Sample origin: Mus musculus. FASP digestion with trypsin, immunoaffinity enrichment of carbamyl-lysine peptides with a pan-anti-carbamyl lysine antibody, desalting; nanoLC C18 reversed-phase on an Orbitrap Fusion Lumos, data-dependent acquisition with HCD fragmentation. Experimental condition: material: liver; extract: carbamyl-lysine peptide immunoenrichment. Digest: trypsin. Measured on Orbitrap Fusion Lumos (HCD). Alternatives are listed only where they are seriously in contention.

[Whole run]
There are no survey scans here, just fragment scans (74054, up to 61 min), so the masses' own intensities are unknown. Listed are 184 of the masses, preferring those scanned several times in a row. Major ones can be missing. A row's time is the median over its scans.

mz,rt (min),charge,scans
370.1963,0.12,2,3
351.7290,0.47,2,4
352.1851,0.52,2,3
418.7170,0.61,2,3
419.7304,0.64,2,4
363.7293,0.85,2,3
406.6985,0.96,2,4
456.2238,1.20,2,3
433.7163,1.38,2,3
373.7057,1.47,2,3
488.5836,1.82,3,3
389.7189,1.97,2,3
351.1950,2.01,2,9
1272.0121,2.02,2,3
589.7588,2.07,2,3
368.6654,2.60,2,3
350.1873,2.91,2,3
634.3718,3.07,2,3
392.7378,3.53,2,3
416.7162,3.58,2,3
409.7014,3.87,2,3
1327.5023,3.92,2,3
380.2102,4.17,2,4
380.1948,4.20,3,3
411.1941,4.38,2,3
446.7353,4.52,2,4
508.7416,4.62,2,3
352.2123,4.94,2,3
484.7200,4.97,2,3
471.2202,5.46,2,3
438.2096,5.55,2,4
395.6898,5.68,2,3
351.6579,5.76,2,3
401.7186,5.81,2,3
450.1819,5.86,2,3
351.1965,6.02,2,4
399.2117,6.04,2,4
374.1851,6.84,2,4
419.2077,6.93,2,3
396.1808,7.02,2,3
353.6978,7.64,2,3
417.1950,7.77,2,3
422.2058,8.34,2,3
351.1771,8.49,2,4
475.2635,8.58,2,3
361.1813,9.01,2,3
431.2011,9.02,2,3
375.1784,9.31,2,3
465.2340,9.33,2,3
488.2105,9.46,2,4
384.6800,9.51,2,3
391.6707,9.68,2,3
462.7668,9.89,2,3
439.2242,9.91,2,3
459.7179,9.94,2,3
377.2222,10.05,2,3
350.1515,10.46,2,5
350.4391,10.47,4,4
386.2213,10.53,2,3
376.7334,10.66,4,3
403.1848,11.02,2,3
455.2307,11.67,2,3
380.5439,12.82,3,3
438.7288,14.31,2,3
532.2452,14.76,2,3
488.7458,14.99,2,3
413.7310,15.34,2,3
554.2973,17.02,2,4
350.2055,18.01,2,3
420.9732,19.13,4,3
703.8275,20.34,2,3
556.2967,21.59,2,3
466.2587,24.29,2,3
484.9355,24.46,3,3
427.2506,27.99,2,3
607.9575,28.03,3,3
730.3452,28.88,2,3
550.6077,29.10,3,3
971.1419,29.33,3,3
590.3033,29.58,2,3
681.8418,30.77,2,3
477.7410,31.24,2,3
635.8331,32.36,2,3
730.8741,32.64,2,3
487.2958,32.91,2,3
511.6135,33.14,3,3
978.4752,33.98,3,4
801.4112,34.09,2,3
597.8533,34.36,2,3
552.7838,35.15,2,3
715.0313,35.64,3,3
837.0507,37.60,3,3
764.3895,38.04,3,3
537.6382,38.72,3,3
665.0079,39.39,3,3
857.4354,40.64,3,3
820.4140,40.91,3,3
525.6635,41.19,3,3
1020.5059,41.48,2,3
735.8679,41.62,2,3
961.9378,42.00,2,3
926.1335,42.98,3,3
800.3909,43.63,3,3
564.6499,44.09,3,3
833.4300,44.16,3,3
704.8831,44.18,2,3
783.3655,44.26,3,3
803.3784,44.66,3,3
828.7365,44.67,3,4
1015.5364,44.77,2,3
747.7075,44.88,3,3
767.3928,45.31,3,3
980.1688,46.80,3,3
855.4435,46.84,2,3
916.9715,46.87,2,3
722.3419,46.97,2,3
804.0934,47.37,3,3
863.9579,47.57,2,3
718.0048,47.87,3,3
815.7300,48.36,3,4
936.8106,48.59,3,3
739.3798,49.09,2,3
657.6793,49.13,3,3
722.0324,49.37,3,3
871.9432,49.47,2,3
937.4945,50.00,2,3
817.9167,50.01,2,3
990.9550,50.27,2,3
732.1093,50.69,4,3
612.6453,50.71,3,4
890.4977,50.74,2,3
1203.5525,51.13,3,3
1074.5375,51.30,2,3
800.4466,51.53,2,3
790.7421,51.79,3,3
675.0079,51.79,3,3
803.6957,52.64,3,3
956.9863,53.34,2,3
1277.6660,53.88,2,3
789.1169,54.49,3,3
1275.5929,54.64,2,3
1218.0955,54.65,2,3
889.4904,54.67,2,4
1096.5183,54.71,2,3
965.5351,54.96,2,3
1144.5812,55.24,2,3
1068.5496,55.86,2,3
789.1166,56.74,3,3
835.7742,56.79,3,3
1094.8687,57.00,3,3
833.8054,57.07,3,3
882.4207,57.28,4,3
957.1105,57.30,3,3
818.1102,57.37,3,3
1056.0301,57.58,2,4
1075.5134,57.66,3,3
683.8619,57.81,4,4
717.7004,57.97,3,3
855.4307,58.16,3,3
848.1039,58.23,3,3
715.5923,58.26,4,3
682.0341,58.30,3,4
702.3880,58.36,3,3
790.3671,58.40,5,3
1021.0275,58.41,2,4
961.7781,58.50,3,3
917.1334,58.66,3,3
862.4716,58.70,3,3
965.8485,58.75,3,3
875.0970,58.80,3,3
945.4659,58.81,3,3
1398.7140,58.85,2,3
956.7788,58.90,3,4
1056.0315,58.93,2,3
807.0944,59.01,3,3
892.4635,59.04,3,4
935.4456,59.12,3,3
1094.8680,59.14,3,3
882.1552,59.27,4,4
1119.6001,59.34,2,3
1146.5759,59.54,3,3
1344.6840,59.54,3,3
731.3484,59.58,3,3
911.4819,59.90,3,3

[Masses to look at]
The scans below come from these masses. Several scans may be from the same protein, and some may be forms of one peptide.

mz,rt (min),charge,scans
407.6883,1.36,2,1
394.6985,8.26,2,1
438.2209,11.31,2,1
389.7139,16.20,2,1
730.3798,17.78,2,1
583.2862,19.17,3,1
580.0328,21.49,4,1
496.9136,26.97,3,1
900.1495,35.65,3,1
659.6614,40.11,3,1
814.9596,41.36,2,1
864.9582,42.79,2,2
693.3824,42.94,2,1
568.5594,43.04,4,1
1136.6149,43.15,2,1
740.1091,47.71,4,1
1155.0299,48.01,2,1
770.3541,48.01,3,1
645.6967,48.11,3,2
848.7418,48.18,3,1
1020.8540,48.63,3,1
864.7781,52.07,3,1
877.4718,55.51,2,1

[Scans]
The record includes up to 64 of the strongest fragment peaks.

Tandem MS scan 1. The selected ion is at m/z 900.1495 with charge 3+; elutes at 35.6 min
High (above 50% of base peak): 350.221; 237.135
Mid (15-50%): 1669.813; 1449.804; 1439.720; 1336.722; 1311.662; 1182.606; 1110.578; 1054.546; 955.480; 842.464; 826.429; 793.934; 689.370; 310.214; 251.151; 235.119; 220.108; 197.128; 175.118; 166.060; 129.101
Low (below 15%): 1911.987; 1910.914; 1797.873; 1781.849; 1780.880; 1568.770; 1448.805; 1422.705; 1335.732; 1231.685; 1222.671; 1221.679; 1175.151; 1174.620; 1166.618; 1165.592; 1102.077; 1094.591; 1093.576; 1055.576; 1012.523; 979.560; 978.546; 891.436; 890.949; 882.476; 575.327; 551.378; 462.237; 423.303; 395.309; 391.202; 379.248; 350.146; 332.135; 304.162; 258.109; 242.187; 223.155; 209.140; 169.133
Best candidate: VHLKPVLLQTEQEQVEHNLASER with an M+1 precursor [confident, 99%]
Protein: Acetyl-coenzyme A thioesterase (Acot12, Q9DBK0)
Peak labels:
237.135	b2+
350.221	b3+
955.480	y8+
310.214	internal PVL
826.429	y7+
1669.813	y14+
689.370	y6+
1110.578	y19++
1182.606	y10+
1311.662	y11+
1054.546	y9+
175.118	y1+
1439.720	y12+
209.140	a2+
462.237	y4+
1568.770	y13+
1797.873	y15+
1222.671	y21-NH3++
575.327	y5+
379.248	internal HLK
423.303	internal PVLL
304.162	y2+
391.202	y3+
1910.914	y16+
1174.620	y20++
1165.592	y20-H2O++
1102.077	y19-NH3++
1012.523	y17++

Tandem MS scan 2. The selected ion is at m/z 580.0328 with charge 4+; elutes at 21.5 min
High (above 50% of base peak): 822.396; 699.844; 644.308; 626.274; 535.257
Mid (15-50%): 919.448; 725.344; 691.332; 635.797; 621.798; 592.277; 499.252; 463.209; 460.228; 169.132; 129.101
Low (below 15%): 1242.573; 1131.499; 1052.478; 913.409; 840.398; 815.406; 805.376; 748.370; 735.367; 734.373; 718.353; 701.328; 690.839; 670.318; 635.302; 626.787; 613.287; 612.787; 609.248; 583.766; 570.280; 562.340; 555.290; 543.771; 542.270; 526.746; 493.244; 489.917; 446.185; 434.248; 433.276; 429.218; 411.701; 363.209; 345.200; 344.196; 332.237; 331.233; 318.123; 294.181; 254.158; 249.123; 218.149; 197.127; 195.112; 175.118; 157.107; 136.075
Best candidate: RPMGQMRPDNSKPPVYGAC(cam)R [confident, 99%]
Protein: Fumarylacetoacetase (Fah, P35505)
Peak labels:
822.396	y7+
626.274	y5+
699.844	b12++
535.257	b9++
460.228	y8++
919.448	y8+
463.209	y4+
725.344	y6+
635.797	b11++
691.332	b12-NH3++
499.252	b13+++
592.277	b10++
169.132	internal PV-CO
411.701	y7++
840.398	b7-NH3+
526.746	b9-NH3++
318.123	y2-NH3+
690.839	b12-H2O++
197.127	internal PV
157.107	y1-H2O+
175.118	y1+
626.787	b11-H2O++
609.248	y5-NH3+
429.218	b7++
570.280	b5+
701.328	b6+
805.376	y7-NH3+
748.370	b13++
136.075	Imm-Y
446.185	y4-NH3+
583.766	b10-NH3++
195.112	internal PP
1052.478	b9-NH3+
294.181	internal PPV
254.158	b2+

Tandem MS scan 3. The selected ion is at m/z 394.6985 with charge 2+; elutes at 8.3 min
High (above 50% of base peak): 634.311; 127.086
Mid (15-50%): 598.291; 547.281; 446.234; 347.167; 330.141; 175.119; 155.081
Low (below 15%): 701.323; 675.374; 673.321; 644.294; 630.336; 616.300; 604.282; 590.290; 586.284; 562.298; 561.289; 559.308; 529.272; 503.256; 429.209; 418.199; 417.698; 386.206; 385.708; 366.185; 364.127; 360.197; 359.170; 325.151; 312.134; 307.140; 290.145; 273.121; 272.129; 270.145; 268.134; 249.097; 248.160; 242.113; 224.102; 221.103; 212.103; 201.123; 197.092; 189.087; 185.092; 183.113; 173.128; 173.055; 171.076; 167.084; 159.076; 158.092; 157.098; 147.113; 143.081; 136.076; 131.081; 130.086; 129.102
Best candidate: GPSTVGDR [confident, 99%]
Protein: Acetyl-coenzyme A thioesterase (Acot12, Q9DBK0)
Peak labels:
634.311	y6+
127.086	a2+
175.119	y1+
547.281	y5+
446.234	y4+
347.167	y3+
155.081	b2+
330.141	y3-NH3+
129.102	internal VG-CO
616.300	y6-H2O+
158.092	y1-NH3+
429.209	y4-NH3+
242.113	b3+
273.121	y2-NH3+
201.123	internal TV
173.128	internal TV-CO
224.102	b3-H2O+
185.092	internal PS
529.272	y5-H2O+
325.151	b4-H2O+
157.098	internal VG
189.087	internal ST
366.185	y7++
290.145	y2+
171.076	internal ST-H2O
183.113	internal TV-H2O
173.055	internal GD

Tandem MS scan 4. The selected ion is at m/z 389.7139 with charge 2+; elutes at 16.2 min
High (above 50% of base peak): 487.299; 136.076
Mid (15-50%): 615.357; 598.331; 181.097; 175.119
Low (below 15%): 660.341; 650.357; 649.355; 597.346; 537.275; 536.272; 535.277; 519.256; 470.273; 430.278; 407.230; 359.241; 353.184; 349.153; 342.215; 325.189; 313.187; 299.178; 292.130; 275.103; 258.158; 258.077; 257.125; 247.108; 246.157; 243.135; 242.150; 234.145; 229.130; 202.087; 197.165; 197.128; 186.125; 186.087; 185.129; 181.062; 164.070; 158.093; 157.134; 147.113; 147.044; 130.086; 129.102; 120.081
Best candidate: YQGAIAR [confident, 99%]
Protein: Acetyl-coenzyme A thioesterase (Acot12, Q9DBK0)
Peak labels:
136.076	Imm-Y
487.299	y5+
598.331	y6-NH3+
175.119	y1+
615.357	y6+
229.130	y2-NH3+
246.157	y2+
242.150	internal GAI
359.241	y3+
158.093	y1-NH3+
430.278	y4+
342.215	y3-NH3+
275.103	b2-NH3+
292.130	b2+
470.273	y5-NH3+
257.125	internal QGA
313.187	internal GAIA
185.129	internal AI
157.134	internal AI-CO
349.153	b3+
186.087	internal QG

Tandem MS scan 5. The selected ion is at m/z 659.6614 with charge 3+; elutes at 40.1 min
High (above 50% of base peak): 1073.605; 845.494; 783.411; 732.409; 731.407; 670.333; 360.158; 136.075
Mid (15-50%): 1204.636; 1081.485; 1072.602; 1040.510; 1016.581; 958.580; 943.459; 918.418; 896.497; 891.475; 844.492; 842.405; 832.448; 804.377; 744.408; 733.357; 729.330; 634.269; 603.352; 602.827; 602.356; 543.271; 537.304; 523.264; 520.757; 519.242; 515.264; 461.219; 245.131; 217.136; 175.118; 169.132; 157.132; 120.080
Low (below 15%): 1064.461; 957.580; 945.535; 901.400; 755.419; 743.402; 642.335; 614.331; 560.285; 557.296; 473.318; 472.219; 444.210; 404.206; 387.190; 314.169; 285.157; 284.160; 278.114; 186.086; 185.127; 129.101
Best candidate: HINSAFLIYNAVDDQEK [confident, 99%]
Protein: Acetyl-coenzyme A thioesterase (Acot12, Q9DBK0)
Peak labels:
670.333	b6+
783.411	b7+
136.075	Imm-Y
918.418	y8+
1081.485	y9+
896.497	b8+
634.269	y5+
804.377	y7+
120.080	Imm-F
842.405	b15-H2O++
523.264	b5+
519.242	y4+
642.335	a6+
755.419	a7+
1064.461	y9-NH3+
285.157	internal NAV
901.400	y8-NH3+
387.190	y3-NH3+
129.101	y1-H2O+

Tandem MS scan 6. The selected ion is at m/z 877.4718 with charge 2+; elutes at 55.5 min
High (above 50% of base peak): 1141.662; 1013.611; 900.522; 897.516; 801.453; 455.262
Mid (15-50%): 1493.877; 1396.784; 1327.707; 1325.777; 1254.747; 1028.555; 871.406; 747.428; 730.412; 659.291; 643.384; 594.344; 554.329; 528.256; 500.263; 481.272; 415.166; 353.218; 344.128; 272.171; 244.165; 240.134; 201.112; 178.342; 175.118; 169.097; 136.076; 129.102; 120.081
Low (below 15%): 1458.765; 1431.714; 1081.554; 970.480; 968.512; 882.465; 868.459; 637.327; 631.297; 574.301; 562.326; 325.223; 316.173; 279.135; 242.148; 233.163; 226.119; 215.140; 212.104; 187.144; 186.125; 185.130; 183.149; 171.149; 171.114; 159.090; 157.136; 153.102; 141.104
Best candidate: VVPMDALMPFVVPNPK [confident, 99%]
Protein: Fumarylacetoacetase (Fah, P35505)
Peak labels:
897.516	y8+
455.262	y4+
415.166	internal PMDA
344.128	internal PMD
1028.555	y9+
120.081	Imm-F
1327.707	y12+
244.165	y2+
659.291	internal PMDALM
554.329	y5+
129.102	y1-H2O+
1458.765	y13+
171.149	a2+
868.459	p-H2O++

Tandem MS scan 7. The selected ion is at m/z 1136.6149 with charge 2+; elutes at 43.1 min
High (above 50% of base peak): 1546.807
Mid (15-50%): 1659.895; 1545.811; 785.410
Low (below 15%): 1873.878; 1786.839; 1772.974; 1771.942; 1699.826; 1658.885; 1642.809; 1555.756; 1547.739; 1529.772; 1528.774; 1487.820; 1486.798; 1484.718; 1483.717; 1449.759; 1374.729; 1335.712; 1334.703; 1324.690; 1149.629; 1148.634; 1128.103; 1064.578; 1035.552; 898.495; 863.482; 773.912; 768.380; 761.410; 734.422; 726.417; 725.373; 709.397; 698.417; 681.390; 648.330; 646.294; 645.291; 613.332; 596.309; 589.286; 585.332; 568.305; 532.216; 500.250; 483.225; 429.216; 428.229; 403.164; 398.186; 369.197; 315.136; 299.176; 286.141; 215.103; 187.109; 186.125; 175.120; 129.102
Best candidate: GKENALLPN(deam)WLHLPVGYHGR [fairly confident, 85%] or none of these [doubtful, 15%]
Protein: Fumarylacetoacetase (Fah, P35505)
Peak labels:
1546.807	y13+
785.410	y7+
1659.895	y14+
726.417	b7+
1035.552	y9+
613.332	b6+
898.495	y8+
1529.772	y13-NH3+
1772.974	y15+
1487.820	b13+
1149.629	y10+ isotope
1148.634	y10+
596.309	b6-NH3+
589.286	y5+
1128.103	p-NH3++
500.250	b5+
768.380	y7-NH3+
1335.712	y11+ isotope
175.120	y1+
1334.703	y11+
773.912	y13++
1374.729	b12+
1449.759	y12+
709.397	b7-NH3+
483.225	b5-NH3+
429.216	b4+
369.197	y3+
186.125	b2+
725.373	y12++

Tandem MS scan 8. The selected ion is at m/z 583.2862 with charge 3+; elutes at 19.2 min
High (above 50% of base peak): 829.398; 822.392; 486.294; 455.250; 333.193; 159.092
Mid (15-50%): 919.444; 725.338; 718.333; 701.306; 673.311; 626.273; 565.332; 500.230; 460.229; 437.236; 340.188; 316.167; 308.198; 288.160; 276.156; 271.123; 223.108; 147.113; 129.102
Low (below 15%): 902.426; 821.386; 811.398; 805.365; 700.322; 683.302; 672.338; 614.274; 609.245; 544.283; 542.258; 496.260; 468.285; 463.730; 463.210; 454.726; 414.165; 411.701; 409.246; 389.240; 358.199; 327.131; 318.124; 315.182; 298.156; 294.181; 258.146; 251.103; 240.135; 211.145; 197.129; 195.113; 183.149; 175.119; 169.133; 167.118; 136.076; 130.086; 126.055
Relative to scan 2, this peptide measures about 569.27 Da lighter. The peaks in common include scan 2's y1+, y4+, y5+, y6+, y7+, y7++, y8+ and y8++. Shifted by that mass, divided by the ion's charge: scan 2's b13++ to 463.730 (b8++ here).
Best candidate: MRPDNSKPPVYGAC(cam)R [confident, 99%]
Protein: Fumarylacetoacetase (Fah, P35505)
Peak labels:
822.392	y7+
829.398	b7+
919.444	y8+
626.273	y5+
460.229	y8++
500.230	b4+
725.338	y6+
271.123	b2-NH3+
673.311	y12-H2O++
701.306	b6+
463.210	y4+
411.701	y7++
614.274	b5+
463.730	b8++
454.726	b8-H2O++
175.119	y1+
683.302	b6-H2O+
609.245	y5-NH3+
542.258	internal PDNSK
902.426	y8-NH3+
327.131	internal PDN
414.165	internal PDNS
805.365	y7-NH3+
136.076	Imm-Y
318.124	y2-NH3+
294.181	internal PPV
811.398	b7-H2O+

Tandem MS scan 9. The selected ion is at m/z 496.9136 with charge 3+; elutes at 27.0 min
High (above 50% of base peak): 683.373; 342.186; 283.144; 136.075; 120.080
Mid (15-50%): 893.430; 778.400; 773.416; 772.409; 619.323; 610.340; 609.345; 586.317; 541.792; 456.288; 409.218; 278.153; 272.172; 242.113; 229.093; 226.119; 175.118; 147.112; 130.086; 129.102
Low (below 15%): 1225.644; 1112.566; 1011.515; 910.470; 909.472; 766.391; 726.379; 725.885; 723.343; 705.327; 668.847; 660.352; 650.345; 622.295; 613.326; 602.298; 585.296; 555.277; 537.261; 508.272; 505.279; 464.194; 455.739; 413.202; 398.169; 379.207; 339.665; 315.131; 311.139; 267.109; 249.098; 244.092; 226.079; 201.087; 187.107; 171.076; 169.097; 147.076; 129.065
Best candidate: LQHENTFNNIMK [confident, 99%]
Protein: Acetyl-coenzyme A thioesterase (Acot12, Q9DBK0)
Peak labels:
120.080	Imm-F
619.323	y5+
129.102	y1-H2O+
147.112	y1+
278.153	y2+
130.086	y1-NH3+
766.391	y6+
622.295	b5+
723.343	b6+
505.279	y4+
705.327	b6-H2O+
602.298	y5-NH3+
379.207	b3+

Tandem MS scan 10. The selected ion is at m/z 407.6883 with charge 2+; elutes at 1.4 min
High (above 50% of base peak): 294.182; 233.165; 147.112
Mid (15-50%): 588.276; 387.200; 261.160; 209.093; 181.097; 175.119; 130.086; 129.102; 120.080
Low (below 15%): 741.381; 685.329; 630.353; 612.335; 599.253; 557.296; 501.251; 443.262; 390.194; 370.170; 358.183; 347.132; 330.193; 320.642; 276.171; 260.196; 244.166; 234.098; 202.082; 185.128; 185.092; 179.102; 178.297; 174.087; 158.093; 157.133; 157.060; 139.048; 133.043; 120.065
Best candidate: EPSNPDR [confident, 98%]
Protein: Eukaryotic translation initiation factor 4B (Eif4b, Q8BGD9)
Peak labels:
387.200	y3+
175.119	y1+
588.276	y5+
209.093	b2-H2O+
370.170	y3-NH3+
685.329	y6+
158.093	y1-NH3+

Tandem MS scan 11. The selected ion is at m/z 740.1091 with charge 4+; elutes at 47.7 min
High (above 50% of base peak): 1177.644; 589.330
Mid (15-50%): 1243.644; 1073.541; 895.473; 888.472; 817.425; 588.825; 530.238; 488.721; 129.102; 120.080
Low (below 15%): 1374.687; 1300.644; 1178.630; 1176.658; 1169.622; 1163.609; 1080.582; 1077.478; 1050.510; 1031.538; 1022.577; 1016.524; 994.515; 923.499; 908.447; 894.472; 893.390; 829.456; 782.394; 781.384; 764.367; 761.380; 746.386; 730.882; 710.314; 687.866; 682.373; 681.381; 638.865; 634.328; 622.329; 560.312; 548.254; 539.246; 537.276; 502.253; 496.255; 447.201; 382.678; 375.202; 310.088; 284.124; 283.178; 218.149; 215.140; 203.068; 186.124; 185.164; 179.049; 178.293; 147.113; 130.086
Best candidate: HQHVFDETTLNNFMGLGQAAWK(cam)EAR [fairly confident, 90%]
Protein: Fumarylacetoacetase (Fah, P35505)
Peak labels:
1073.541	y9+
120.080	Imm-F
888.472	y7+
1243.644	y11+
817.425	y6+
488.721	b8-H2O++
539.246	b9-H2O++
761.380	y13++
746.386	y5+
622.329	y11++
502.253	b4+
1016.524	y8+
537.276	y9++
1374.687	y12+
560.312	y4+
1169.622	y10-NH3+
893.390	b7+
710.314	b12-NH3++
382.678	b6++
447.201	b7++
375.202	y3+
1077.478	b9-H2O+
548.254	b9++

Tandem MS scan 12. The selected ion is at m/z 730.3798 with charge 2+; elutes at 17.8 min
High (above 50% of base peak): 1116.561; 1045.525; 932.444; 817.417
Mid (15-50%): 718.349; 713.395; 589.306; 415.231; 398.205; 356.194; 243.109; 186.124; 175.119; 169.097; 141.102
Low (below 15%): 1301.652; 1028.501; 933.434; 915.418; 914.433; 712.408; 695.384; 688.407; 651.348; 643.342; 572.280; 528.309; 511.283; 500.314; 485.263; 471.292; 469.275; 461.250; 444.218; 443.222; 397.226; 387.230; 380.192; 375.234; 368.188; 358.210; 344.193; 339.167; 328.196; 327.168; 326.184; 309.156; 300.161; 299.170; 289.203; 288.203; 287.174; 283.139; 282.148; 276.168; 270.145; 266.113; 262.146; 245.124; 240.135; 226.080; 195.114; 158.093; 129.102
Best candidate: GTK(cam)AIDVEQGQTR [fairly confident, 90%]
Protein: Fumarylacetoacetase (Fah, P35505)
Peak labels:
1116.561	y10+
932.444	y8+
1045.525	y9+
817.417	y7+
175.119	y1+
415.231	b4+
718.349	y6+
589.306	y5+
398.205	b4-NH3+
327.168	b3-NH3+
461.250	y4+
651.348	y11++
344.193	b3+
528.309	b5+
643.342	b6+
915.418	y8-NH3+
326.184	b3-H2O+
358.210	internal TK(cam)A
572.280	y5-NH3+
158.093	y1-NH3+
471.292	internal TK(cam)AI
276.168	y2+
444.218	y4-NH3+
1028.501	y9-NH3+
914.433	y8-H2O+
287.174	internal TK(cam)
511.283	b5-NH3+

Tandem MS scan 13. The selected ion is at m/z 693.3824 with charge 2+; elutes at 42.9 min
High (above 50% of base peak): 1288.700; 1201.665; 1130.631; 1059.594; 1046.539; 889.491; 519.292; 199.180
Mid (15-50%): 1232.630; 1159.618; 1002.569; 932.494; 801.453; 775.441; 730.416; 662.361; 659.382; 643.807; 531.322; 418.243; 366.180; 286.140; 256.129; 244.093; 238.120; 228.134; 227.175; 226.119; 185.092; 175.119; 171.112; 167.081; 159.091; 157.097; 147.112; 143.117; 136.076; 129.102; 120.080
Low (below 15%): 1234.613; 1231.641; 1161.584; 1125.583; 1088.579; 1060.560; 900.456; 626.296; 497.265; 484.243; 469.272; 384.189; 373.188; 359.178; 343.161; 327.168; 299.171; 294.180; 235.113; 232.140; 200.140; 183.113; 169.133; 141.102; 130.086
Best candidate: PSAAGINLMIGSVR [confident, 99%]
Protein: ATP-dependent RNA helicase A (Dhx9, O70133)
Peak labels:
889.491	y8+
1059.594	y10+
1288.700	y13+
1130.631	y11+
1201.665	y12+
256.129	b3+
662.361	y6+
185.092	b2+
775.441	y7+
1002.569	y9+
228.134	a3+
238.120	b3-H2O+
175.119	y1+
143.117	internal GI-CO
418.243	y4+
366.180	b5-H2O+
531.322	y5+
167.081	b2-H2O+
157.097	a2+
171.112	internal GI
469.272	a6+
327.168	b4+
384.189	b5+
497.265	b6+
299.171	a4+

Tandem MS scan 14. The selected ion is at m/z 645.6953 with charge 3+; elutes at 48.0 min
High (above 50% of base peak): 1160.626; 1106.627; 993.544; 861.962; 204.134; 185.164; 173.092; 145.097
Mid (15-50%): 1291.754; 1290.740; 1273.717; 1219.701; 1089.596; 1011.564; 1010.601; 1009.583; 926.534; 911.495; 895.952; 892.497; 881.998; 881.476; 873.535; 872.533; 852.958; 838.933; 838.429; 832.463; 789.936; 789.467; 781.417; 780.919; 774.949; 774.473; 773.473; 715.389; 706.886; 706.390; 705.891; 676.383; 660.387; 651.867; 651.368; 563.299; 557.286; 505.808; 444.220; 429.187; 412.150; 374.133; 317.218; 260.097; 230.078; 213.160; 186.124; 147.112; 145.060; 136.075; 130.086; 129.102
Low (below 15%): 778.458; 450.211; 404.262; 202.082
Best candidate: LVGSPAHIAYHLLSDLTK [confident, 99%]
Protein: Acetyl-coenzyme A thioesterase (Acot12, Q9DBK0)
Peak labels:
185.164	a2+
861.962	y16++
1160.626	y10+
789.936	y14++
706.886	y12++ 2nd isotope
781.417	y14-NH3++
706.390	y12++ isotope
129.102	y1-H2O+
136.075	Imm-Y
705.891	y12++
563.299	y5+
147.112	y1+
1273.717	y11+
213.160	b2+
1089.596	y9+
852.958	y16-H2O++
676.383	y6+
780.919	y14-H2O++
911.495	y17++
789.467	y7+
130.086	y1-NH3+
926.534	y8+

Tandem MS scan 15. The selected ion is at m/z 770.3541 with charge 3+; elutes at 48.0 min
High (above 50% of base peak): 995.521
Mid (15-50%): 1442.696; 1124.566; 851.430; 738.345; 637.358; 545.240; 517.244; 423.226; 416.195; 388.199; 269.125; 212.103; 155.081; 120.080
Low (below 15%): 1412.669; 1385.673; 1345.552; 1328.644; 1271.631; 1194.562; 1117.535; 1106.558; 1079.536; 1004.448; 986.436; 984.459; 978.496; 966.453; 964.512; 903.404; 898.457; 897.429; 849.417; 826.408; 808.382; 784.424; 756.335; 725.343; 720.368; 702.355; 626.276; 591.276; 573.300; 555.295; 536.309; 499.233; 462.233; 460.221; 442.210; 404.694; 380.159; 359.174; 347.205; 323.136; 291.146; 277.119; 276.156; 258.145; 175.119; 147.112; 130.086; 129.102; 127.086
Best candidate: HAGISC(cam)VTASMDDILFEDTAR [confident, 99%]
Protein: Acetyl-coenzyme A thioesterase (Acot12, Q9DBK0)
Peak labels:
738.345	y6+
120.080	Imm-F
851.430	y7+
1345.552	b13+
258.145	internal GIS
725.343	b7+
591.276	y5+
460.221	internal ISC(cam)V
347.205	y3+
1194.562	y10+
626.276	b6+
897.429	b9+
462.233	y4+
964.512	y8+
1079.536	y9+
966.453	b10-H2O+
808.382	b8-H2O+
404.694	b8-H2O++
175.119	y1+
984.459	b10+

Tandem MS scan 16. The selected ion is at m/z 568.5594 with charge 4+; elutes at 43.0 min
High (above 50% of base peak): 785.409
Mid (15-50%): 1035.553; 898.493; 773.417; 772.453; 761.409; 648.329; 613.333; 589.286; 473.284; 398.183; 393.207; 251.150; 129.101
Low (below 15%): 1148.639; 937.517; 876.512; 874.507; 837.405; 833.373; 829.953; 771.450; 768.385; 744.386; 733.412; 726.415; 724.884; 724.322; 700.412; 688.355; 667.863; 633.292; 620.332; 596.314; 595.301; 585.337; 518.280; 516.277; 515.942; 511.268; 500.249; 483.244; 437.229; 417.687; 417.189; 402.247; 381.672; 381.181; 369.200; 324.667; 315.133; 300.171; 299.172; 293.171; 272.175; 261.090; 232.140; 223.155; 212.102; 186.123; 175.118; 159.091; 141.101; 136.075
Against scan 7, the neutral mass is about 1.01 Da lighter. Recurring here: that scan's b7+, y1+, y3+, y5+, y7+, y8+, y9+ and y10+. Moved by the same mass, divided by the ion's charge: that scan's y12++ to 724.884, y13++ to 773.417.
Best candidate: GKENALLPNWLHLPVGYHGR [confident, 99%]
Protein: Fumarylacetoacetase (Fah, P35505)
Peak labels:
785.409	y7+
773.417	y13++
1035.553	y9+
613.333	b6+
898.493	y8+
589.286	y5+
761.409	internal PNWLHL
251.150	internal LH
398.183	internal PNW
393.207	y7++
648.329	internal PNWLH
726.415	b7+
500.249	b5+
212.102	internal PN
159.091	Imm-W
186.123	b2+
223.155	internal LH-CO
369.200	y3+
511.268	internal LPNW
516.277	y13+++ isotope
518.280	y9++
688.355	y6+
515.942	y13+++
1148.639	y10+
724.884	y12++
937.517	b9+
299.172	internal NAL
829.953	y14++
667.863	y11++
315.133	internal ENA
768.385	y7-NH3+
232.140	y2+
300.171	y8+++
437.229	internal WLH
175.118	y1+
136.075	Imm-Y
585.337	a6+

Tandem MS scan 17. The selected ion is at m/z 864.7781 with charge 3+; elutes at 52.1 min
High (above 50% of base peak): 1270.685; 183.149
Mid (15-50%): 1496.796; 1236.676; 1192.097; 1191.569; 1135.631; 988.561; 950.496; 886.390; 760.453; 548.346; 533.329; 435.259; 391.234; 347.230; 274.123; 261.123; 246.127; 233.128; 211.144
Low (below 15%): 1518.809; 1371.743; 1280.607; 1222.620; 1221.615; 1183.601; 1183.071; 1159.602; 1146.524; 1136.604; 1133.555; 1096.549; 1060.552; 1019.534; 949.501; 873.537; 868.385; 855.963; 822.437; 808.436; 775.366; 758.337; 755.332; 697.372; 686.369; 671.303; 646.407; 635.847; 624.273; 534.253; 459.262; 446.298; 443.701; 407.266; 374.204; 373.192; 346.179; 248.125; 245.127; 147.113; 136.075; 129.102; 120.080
Best candidate: PLPYLC(cam)HSQPYTFDINLSVSLK [confident, 98%]
Protein: Fumarylacetoacetase (Fah, P35505)
Peak labels:
183.149	a2+
211.144	b2+
1496.796	y13+
760.453	y7+
1236.676	y11+
347.230	y3+
1135.631	y10+
533.329	y5+
988.561	y9+
873.537	y8+
120.080	Imm-F
129.102	y1-H2O+
147.113	y1+
374.204	internal LPY
136.075	Imm-Y
646.407	y6+
1183.071	y20-NH3++
446.298	y4+

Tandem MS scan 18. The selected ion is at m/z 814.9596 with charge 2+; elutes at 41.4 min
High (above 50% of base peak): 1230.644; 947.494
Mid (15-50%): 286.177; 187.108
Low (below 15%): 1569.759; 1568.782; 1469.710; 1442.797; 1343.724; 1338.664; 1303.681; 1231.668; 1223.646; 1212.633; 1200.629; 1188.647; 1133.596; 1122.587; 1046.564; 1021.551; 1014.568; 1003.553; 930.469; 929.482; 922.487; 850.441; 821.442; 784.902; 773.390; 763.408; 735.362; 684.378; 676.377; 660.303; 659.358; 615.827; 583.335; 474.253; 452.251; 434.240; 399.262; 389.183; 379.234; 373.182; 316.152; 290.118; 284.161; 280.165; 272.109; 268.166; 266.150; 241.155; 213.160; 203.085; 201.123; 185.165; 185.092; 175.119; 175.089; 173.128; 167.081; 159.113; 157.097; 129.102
Best candidate: SVVLPSVPSSPQYIR [fairly confident, 90%]
Protein: Acetyl-coenzyme A thioesterase (Acot12, Q9DBK0)
Peak labels:
1230.644	y11+
947.494	y8+
286.177	b3+
187.108	b2+
1133.596	y10+
159.113	a2+
266.150	internal PSV-H2O
1343.724	y12+
167.081	internal PS-H2O
185.092	internal PS
474.253	y8++
1046.564	y9+
284.161	internal PSV
676.377	y5+
185.165	internal VL-CO
175.119	y1+
850.441	y7+
1212.633	y11-H2O+
213.160	internal VL
399.262	b4+
930.469	y8-NH3+
615.827	y11++
1442.797	y13+
763.408	y6+
659.358	y5-NH3+
268.166	b3-H2O+
660.303	internal PSSPQY
157.097	internal PS-CO
389.183	internal PQY
434.240	y3-NH3+
929.482	y8-H2O+

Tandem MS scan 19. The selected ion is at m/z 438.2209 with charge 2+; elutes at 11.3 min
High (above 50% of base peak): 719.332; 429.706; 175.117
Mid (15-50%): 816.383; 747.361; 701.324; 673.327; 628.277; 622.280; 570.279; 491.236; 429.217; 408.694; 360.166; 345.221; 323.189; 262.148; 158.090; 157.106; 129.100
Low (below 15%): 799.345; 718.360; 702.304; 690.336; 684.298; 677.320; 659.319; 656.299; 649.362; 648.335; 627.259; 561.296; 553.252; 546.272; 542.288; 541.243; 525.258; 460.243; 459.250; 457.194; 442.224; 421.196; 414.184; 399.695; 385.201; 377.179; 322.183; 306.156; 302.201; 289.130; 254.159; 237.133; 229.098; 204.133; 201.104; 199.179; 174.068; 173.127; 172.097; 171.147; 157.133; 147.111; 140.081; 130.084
Relative to scan 2, this peptide measures about 1441.67 Da lighter. Shared peaks include that scan's b2+, b5+, b6+ and y1+.
Best candidate: RPMGQMR [confident, 99%]
Protein: Fumarylacetoacetase (Fah, P35505)
Peak labels:
719.332	y6+
429.706	p-NH3++
175.117	y1+
622.280	y5+
570.279	b5+
673.327	a6+
157.106	y1-H2O+
491.236	y4+
158.090	y1-NH3+
701.324	b6+
429.217	p-H2O++
360.166	y6++
702.304	y6-NH3+
553.252	b5-NH3+
442.224	b4+
289.130	y2-NH3+
542.288	a5+
237.133	b2-NH3+
684.298	b6-NH3+
229.098	internal PM
201.104	internal PM-CO
254.159	b2+
306.156	y2+
385.201	b3+

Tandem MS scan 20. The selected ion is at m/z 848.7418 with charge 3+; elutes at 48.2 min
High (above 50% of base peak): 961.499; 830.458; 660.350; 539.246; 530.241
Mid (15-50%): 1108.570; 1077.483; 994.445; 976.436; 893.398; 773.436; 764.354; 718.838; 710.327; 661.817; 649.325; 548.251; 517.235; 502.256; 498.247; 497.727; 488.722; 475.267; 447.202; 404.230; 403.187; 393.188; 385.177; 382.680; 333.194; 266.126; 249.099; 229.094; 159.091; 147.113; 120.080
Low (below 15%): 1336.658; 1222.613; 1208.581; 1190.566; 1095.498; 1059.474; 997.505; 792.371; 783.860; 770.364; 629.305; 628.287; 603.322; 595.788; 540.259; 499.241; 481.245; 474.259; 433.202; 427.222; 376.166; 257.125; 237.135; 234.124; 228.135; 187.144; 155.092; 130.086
Compared with scan 11, the neutral mass is about 413.20 Da lighter. Shared peaks include scan 11's b4+, b6++, b7+, b7++ and b9++. Shifted by that mass: that scan's y4+ to 147.113 (y1+ here), y6+ to 404.230 (y3+ here), y7+ to 475.267 (y4+ here), y9+ to 660.350 (y6+ here), y11+ to 830.458 (y8+ here).
Best candidate: HQHVFDETTLNNFMGLGQAAWK [confident, 99%]
Protein: Fumarylacetoacetase (Fah, P35505)
Peak labels:
830.458	y8+
539.246	b9-H2O++
660.350	y6+
961.499	y9+
488.722	b8-H2O++
333.194	y2+
502.256	b4+
447.202	b7++
266.126	b2+
475.267	y4+
385.177	b3-H2O+
382.680	b6++
764.354	b6+
404.230	y3+
893.398	b7+
1077.483	b9-H2O+
120.080	Imm-F
497.727	b8++
649.325	b5+
403.187	b3+
1108.570	y10+
661.817	b11++
718.838	b12++
773.436	y7+
548.251	b9++
229.094	internal NN
976.436	b8-H2O+
147.113	y1+
249.099	b2-NH3+
159.091	Imm-W
710.327	b12-NH3++
994.445	b8+
595.788	b10-H2O++
376.166	internal NNF
792.371	b13++
1095.498	b9+
1336.658	y12+
1222.613	y11+
257.125	internal GQA
1208.581	b10+
474.259	a4+
237.135	internal HV
228.135	internal LN
130.086	y1-NH3+
1190.566	b10-H2O+
783.860	b13-NH3++

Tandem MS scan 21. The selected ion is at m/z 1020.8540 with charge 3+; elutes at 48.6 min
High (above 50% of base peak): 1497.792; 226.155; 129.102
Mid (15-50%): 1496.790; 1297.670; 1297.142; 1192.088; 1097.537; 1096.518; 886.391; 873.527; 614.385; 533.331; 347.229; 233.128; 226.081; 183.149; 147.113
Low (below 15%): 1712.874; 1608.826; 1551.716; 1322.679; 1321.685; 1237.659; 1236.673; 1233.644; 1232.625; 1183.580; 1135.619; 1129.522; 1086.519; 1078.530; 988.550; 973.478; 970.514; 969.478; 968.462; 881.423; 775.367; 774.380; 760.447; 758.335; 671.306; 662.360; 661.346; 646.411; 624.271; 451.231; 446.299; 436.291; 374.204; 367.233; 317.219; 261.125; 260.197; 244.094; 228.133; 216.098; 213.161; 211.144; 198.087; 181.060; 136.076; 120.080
Against scan 17, this peptide measures about 468.23 Da heavier. The peaks in common include that scan's y5+, y6+, y7+, y8+, y9+, y10+, y11+ and y13+.
Best candidate: QDPKPLPYLC(cam)HSQPYTFDINLSVSLK [confident, 99%]
Protein: Fumarylacetoacetase (Fah, P35505)
Peak labels:
129.102	y1-H2O+
1497.792	y13+ isotope
1496.790	y13+
347.229	y3+
533.331	y5+
147.113	y1+
226.081	b2-H2O+
873.527	y8+
760.447	y7+
1236.673	y11+
244.094	b2+
1135.619	y10+
446.299	y4+
988.550	y9+
120.080	Imm-F
260.197	y2+
774.380	b13-NH3++
646.411	y6+
662.360	b6-NH3+
136.076	Imm-Y
436.291	internal PKPL
216.098	a2+
374.204	internal LPY
451.231	b4-H2O+

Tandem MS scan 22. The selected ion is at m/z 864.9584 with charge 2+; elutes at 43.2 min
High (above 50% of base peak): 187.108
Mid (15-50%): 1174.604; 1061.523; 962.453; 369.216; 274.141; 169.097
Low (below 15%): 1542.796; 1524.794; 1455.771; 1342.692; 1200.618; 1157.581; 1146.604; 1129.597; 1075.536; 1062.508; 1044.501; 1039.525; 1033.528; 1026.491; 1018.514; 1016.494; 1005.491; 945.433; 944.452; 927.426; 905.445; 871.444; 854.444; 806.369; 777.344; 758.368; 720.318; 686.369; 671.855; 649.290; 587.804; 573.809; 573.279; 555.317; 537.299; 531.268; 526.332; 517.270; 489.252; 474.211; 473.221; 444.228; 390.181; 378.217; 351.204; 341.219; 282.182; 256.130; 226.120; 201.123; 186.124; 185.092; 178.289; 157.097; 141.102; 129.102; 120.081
Best candidate: VGFGQC(cam)AGK(cam)VLPALSPA [leaning, 75%] or none of these [doubtful, 25%]
Protein: Fumarylacetoacetase (Fah, P35505), if the peptide is right
Peak labels:
187.108	y2+
1174.604	b11+
1061.523	b10+
962.453	b9+
274.141	y3+
169.097	y2-H2O+
369.216	y4-H2O+
120.081	Imm-F
282.182	internal LPA
185.092	internal SP
1342.692	b13+
555.317	y6+
157.097	b2+
1033.528	a10+
1542.796	b15+
1157.581	b11-NH3+
1044.501	b10-NH3+
474.211	internal C(cam)AGK(cam)
1455.771	b14+
473.221	b9-NH3++
945.433	b9-NH3+
720.318	b7+
1146.604	a11+
531.268	b10++
671.855	b13++
256.130	y3-H2O+
1524.794	b15-H2O+
537.299	y6-H2O+
489.252	b5+
201.123	internal LS
944.452	b9-H2O+
587.804	b11++
129.102	a2+
777.344	b8+

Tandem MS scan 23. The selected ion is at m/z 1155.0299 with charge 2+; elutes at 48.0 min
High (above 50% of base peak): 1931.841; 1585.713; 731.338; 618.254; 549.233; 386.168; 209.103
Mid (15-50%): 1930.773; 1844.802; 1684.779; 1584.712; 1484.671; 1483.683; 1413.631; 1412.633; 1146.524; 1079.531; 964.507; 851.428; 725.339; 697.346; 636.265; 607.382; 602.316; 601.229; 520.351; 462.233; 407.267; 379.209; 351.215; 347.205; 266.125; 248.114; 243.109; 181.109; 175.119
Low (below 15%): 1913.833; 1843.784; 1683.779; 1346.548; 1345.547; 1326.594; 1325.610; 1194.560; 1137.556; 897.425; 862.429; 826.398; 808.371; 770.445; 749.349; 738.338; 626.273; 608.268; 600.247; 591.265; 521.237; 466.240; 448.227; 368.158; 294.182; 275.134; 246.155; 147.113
Same neutral mass as scan 15, at another charge and at about the same time. Shared peaks include that scan's y3+, y4+, y5+, y6+, y7+, y8+, y9+ and y10+.
Best candidate: HAGISC(cam)VTASMDDILFEDTAR [confident, 99%]
Protein: Acetyl-coenzyme A thioesterase (Acot12, Q9DBK0)
Peak labels:
209.103	b2+
1585.713	y14+ isotope
347.205	y3+
1146.524	p-NH3++
1584.712	y14+
1413.631	y12+ isotope
964.507	y8+
266.125	b3+
181.109	a2+
1079.531	y9+
351.215	a4+
379.209	b4+
1412.633	y12+
248.114	b3-H2O+
725.339	b7+
1483.683	y13+
462.233	y4+
175.119	y1+
697.346	a7+
851.428	y7+
626.273	b6+
738.338	y6+
591.265	y5+
1194.560	y10+
1683.779	y15+
1325.610	y11+
1346.548	b13+ isotope
897.425	b9+
448.227	b5-H2O+
466.240	b5+
608.268	b6-H2O+
826.398	b8+
1345.547	b13+
246.155	y2+
1843.784	y16+
808.371	b8-H2O+
1913.833	y17-NH3+

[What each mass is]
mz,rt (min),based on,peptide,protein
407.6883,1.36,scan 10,EPSNPDR,Eif4b
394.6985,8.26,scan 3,GPSTVGDR,Acot12
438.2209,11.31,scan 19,RPMGQMR,Fah
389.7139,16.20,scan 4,YQGAIAR,Acot12
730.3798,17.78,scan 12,GTK(cam)AIDVEQGQTR,Fah
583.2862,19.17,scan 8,MRPDNSKPPVYGAC(cam)R,Fah
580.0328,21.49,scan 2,RPMGQMRPDNSKPPVYGAC(cam)R,Fah
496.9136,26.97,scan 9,LQHENTFNNIMK,Acot12
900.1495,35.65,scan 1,VHLKPVLLQTEQEQVEHNLASER with an M+1 precursor,Acot12
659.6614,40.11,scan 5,HINSAFLIYNAVDDQEK,Acot12
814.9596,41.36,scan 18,SVVLPSVPSSPQYIR,Acot12
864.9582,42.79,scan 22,VGFGQC(cam)AGK(cam)VLPALSPA (uncertain),"Fah, if the peptide is right"
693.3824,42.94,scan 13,PSAAGINLMIGSVR,Dhx9
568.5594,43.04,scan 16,GKENALLPNWLHLPVGYHGR,Fah
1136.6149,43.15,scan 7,GKENALLPN(deam)WLHLPVGYHGR,Fah
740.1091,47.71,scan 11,HQHVFDETTLNNFMGLGQAAWK(cam)EAR,Fah
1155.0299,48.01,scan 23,HAGISC(cam)VTASMDDILFEDTAR,Acot12
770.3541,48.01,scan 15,HAGISC(cam)VTASMDDILFEDTAR,Acot12
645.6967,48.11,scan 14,LVGSPAHIAYHLLSDLTK,Acot12
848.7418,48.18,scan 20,HQHVFDETTLNNFMGLGQAAWK,Fah
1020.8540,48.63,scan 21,QDPKPLPYLC(cam)HSQPYTFDINLSVSLK,Fah
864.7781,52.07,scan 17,PLPYLC(cam)HSQPYTFDINLSVSLK,Fah
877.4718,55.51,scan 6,VVPMDALMPFVVPNPK,Fah

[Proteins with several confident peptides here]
- Scans 1, 3, 4, 5, 9, 14, 15, 18 and 23: 8 peptides of Acetyl-coenzyme A thioesterase (Acot12, Q9DBK0). These scans cover residues 47-67, 122-144, 149-160, 238-245, 281-297, 315-321, 396-413 and 474-488 of its 556 residues.
- Scans 2, 6, 7, 8, 11, 12, 16, 17, 19, 20 and 21: 10 peptides of Fumarylacetoacetase (Fah, P35505). These scans cover residues 58-82, 143-162, 175-194, 263-304 and 369-381 of its 419 residues. Scan 22 may belong here too.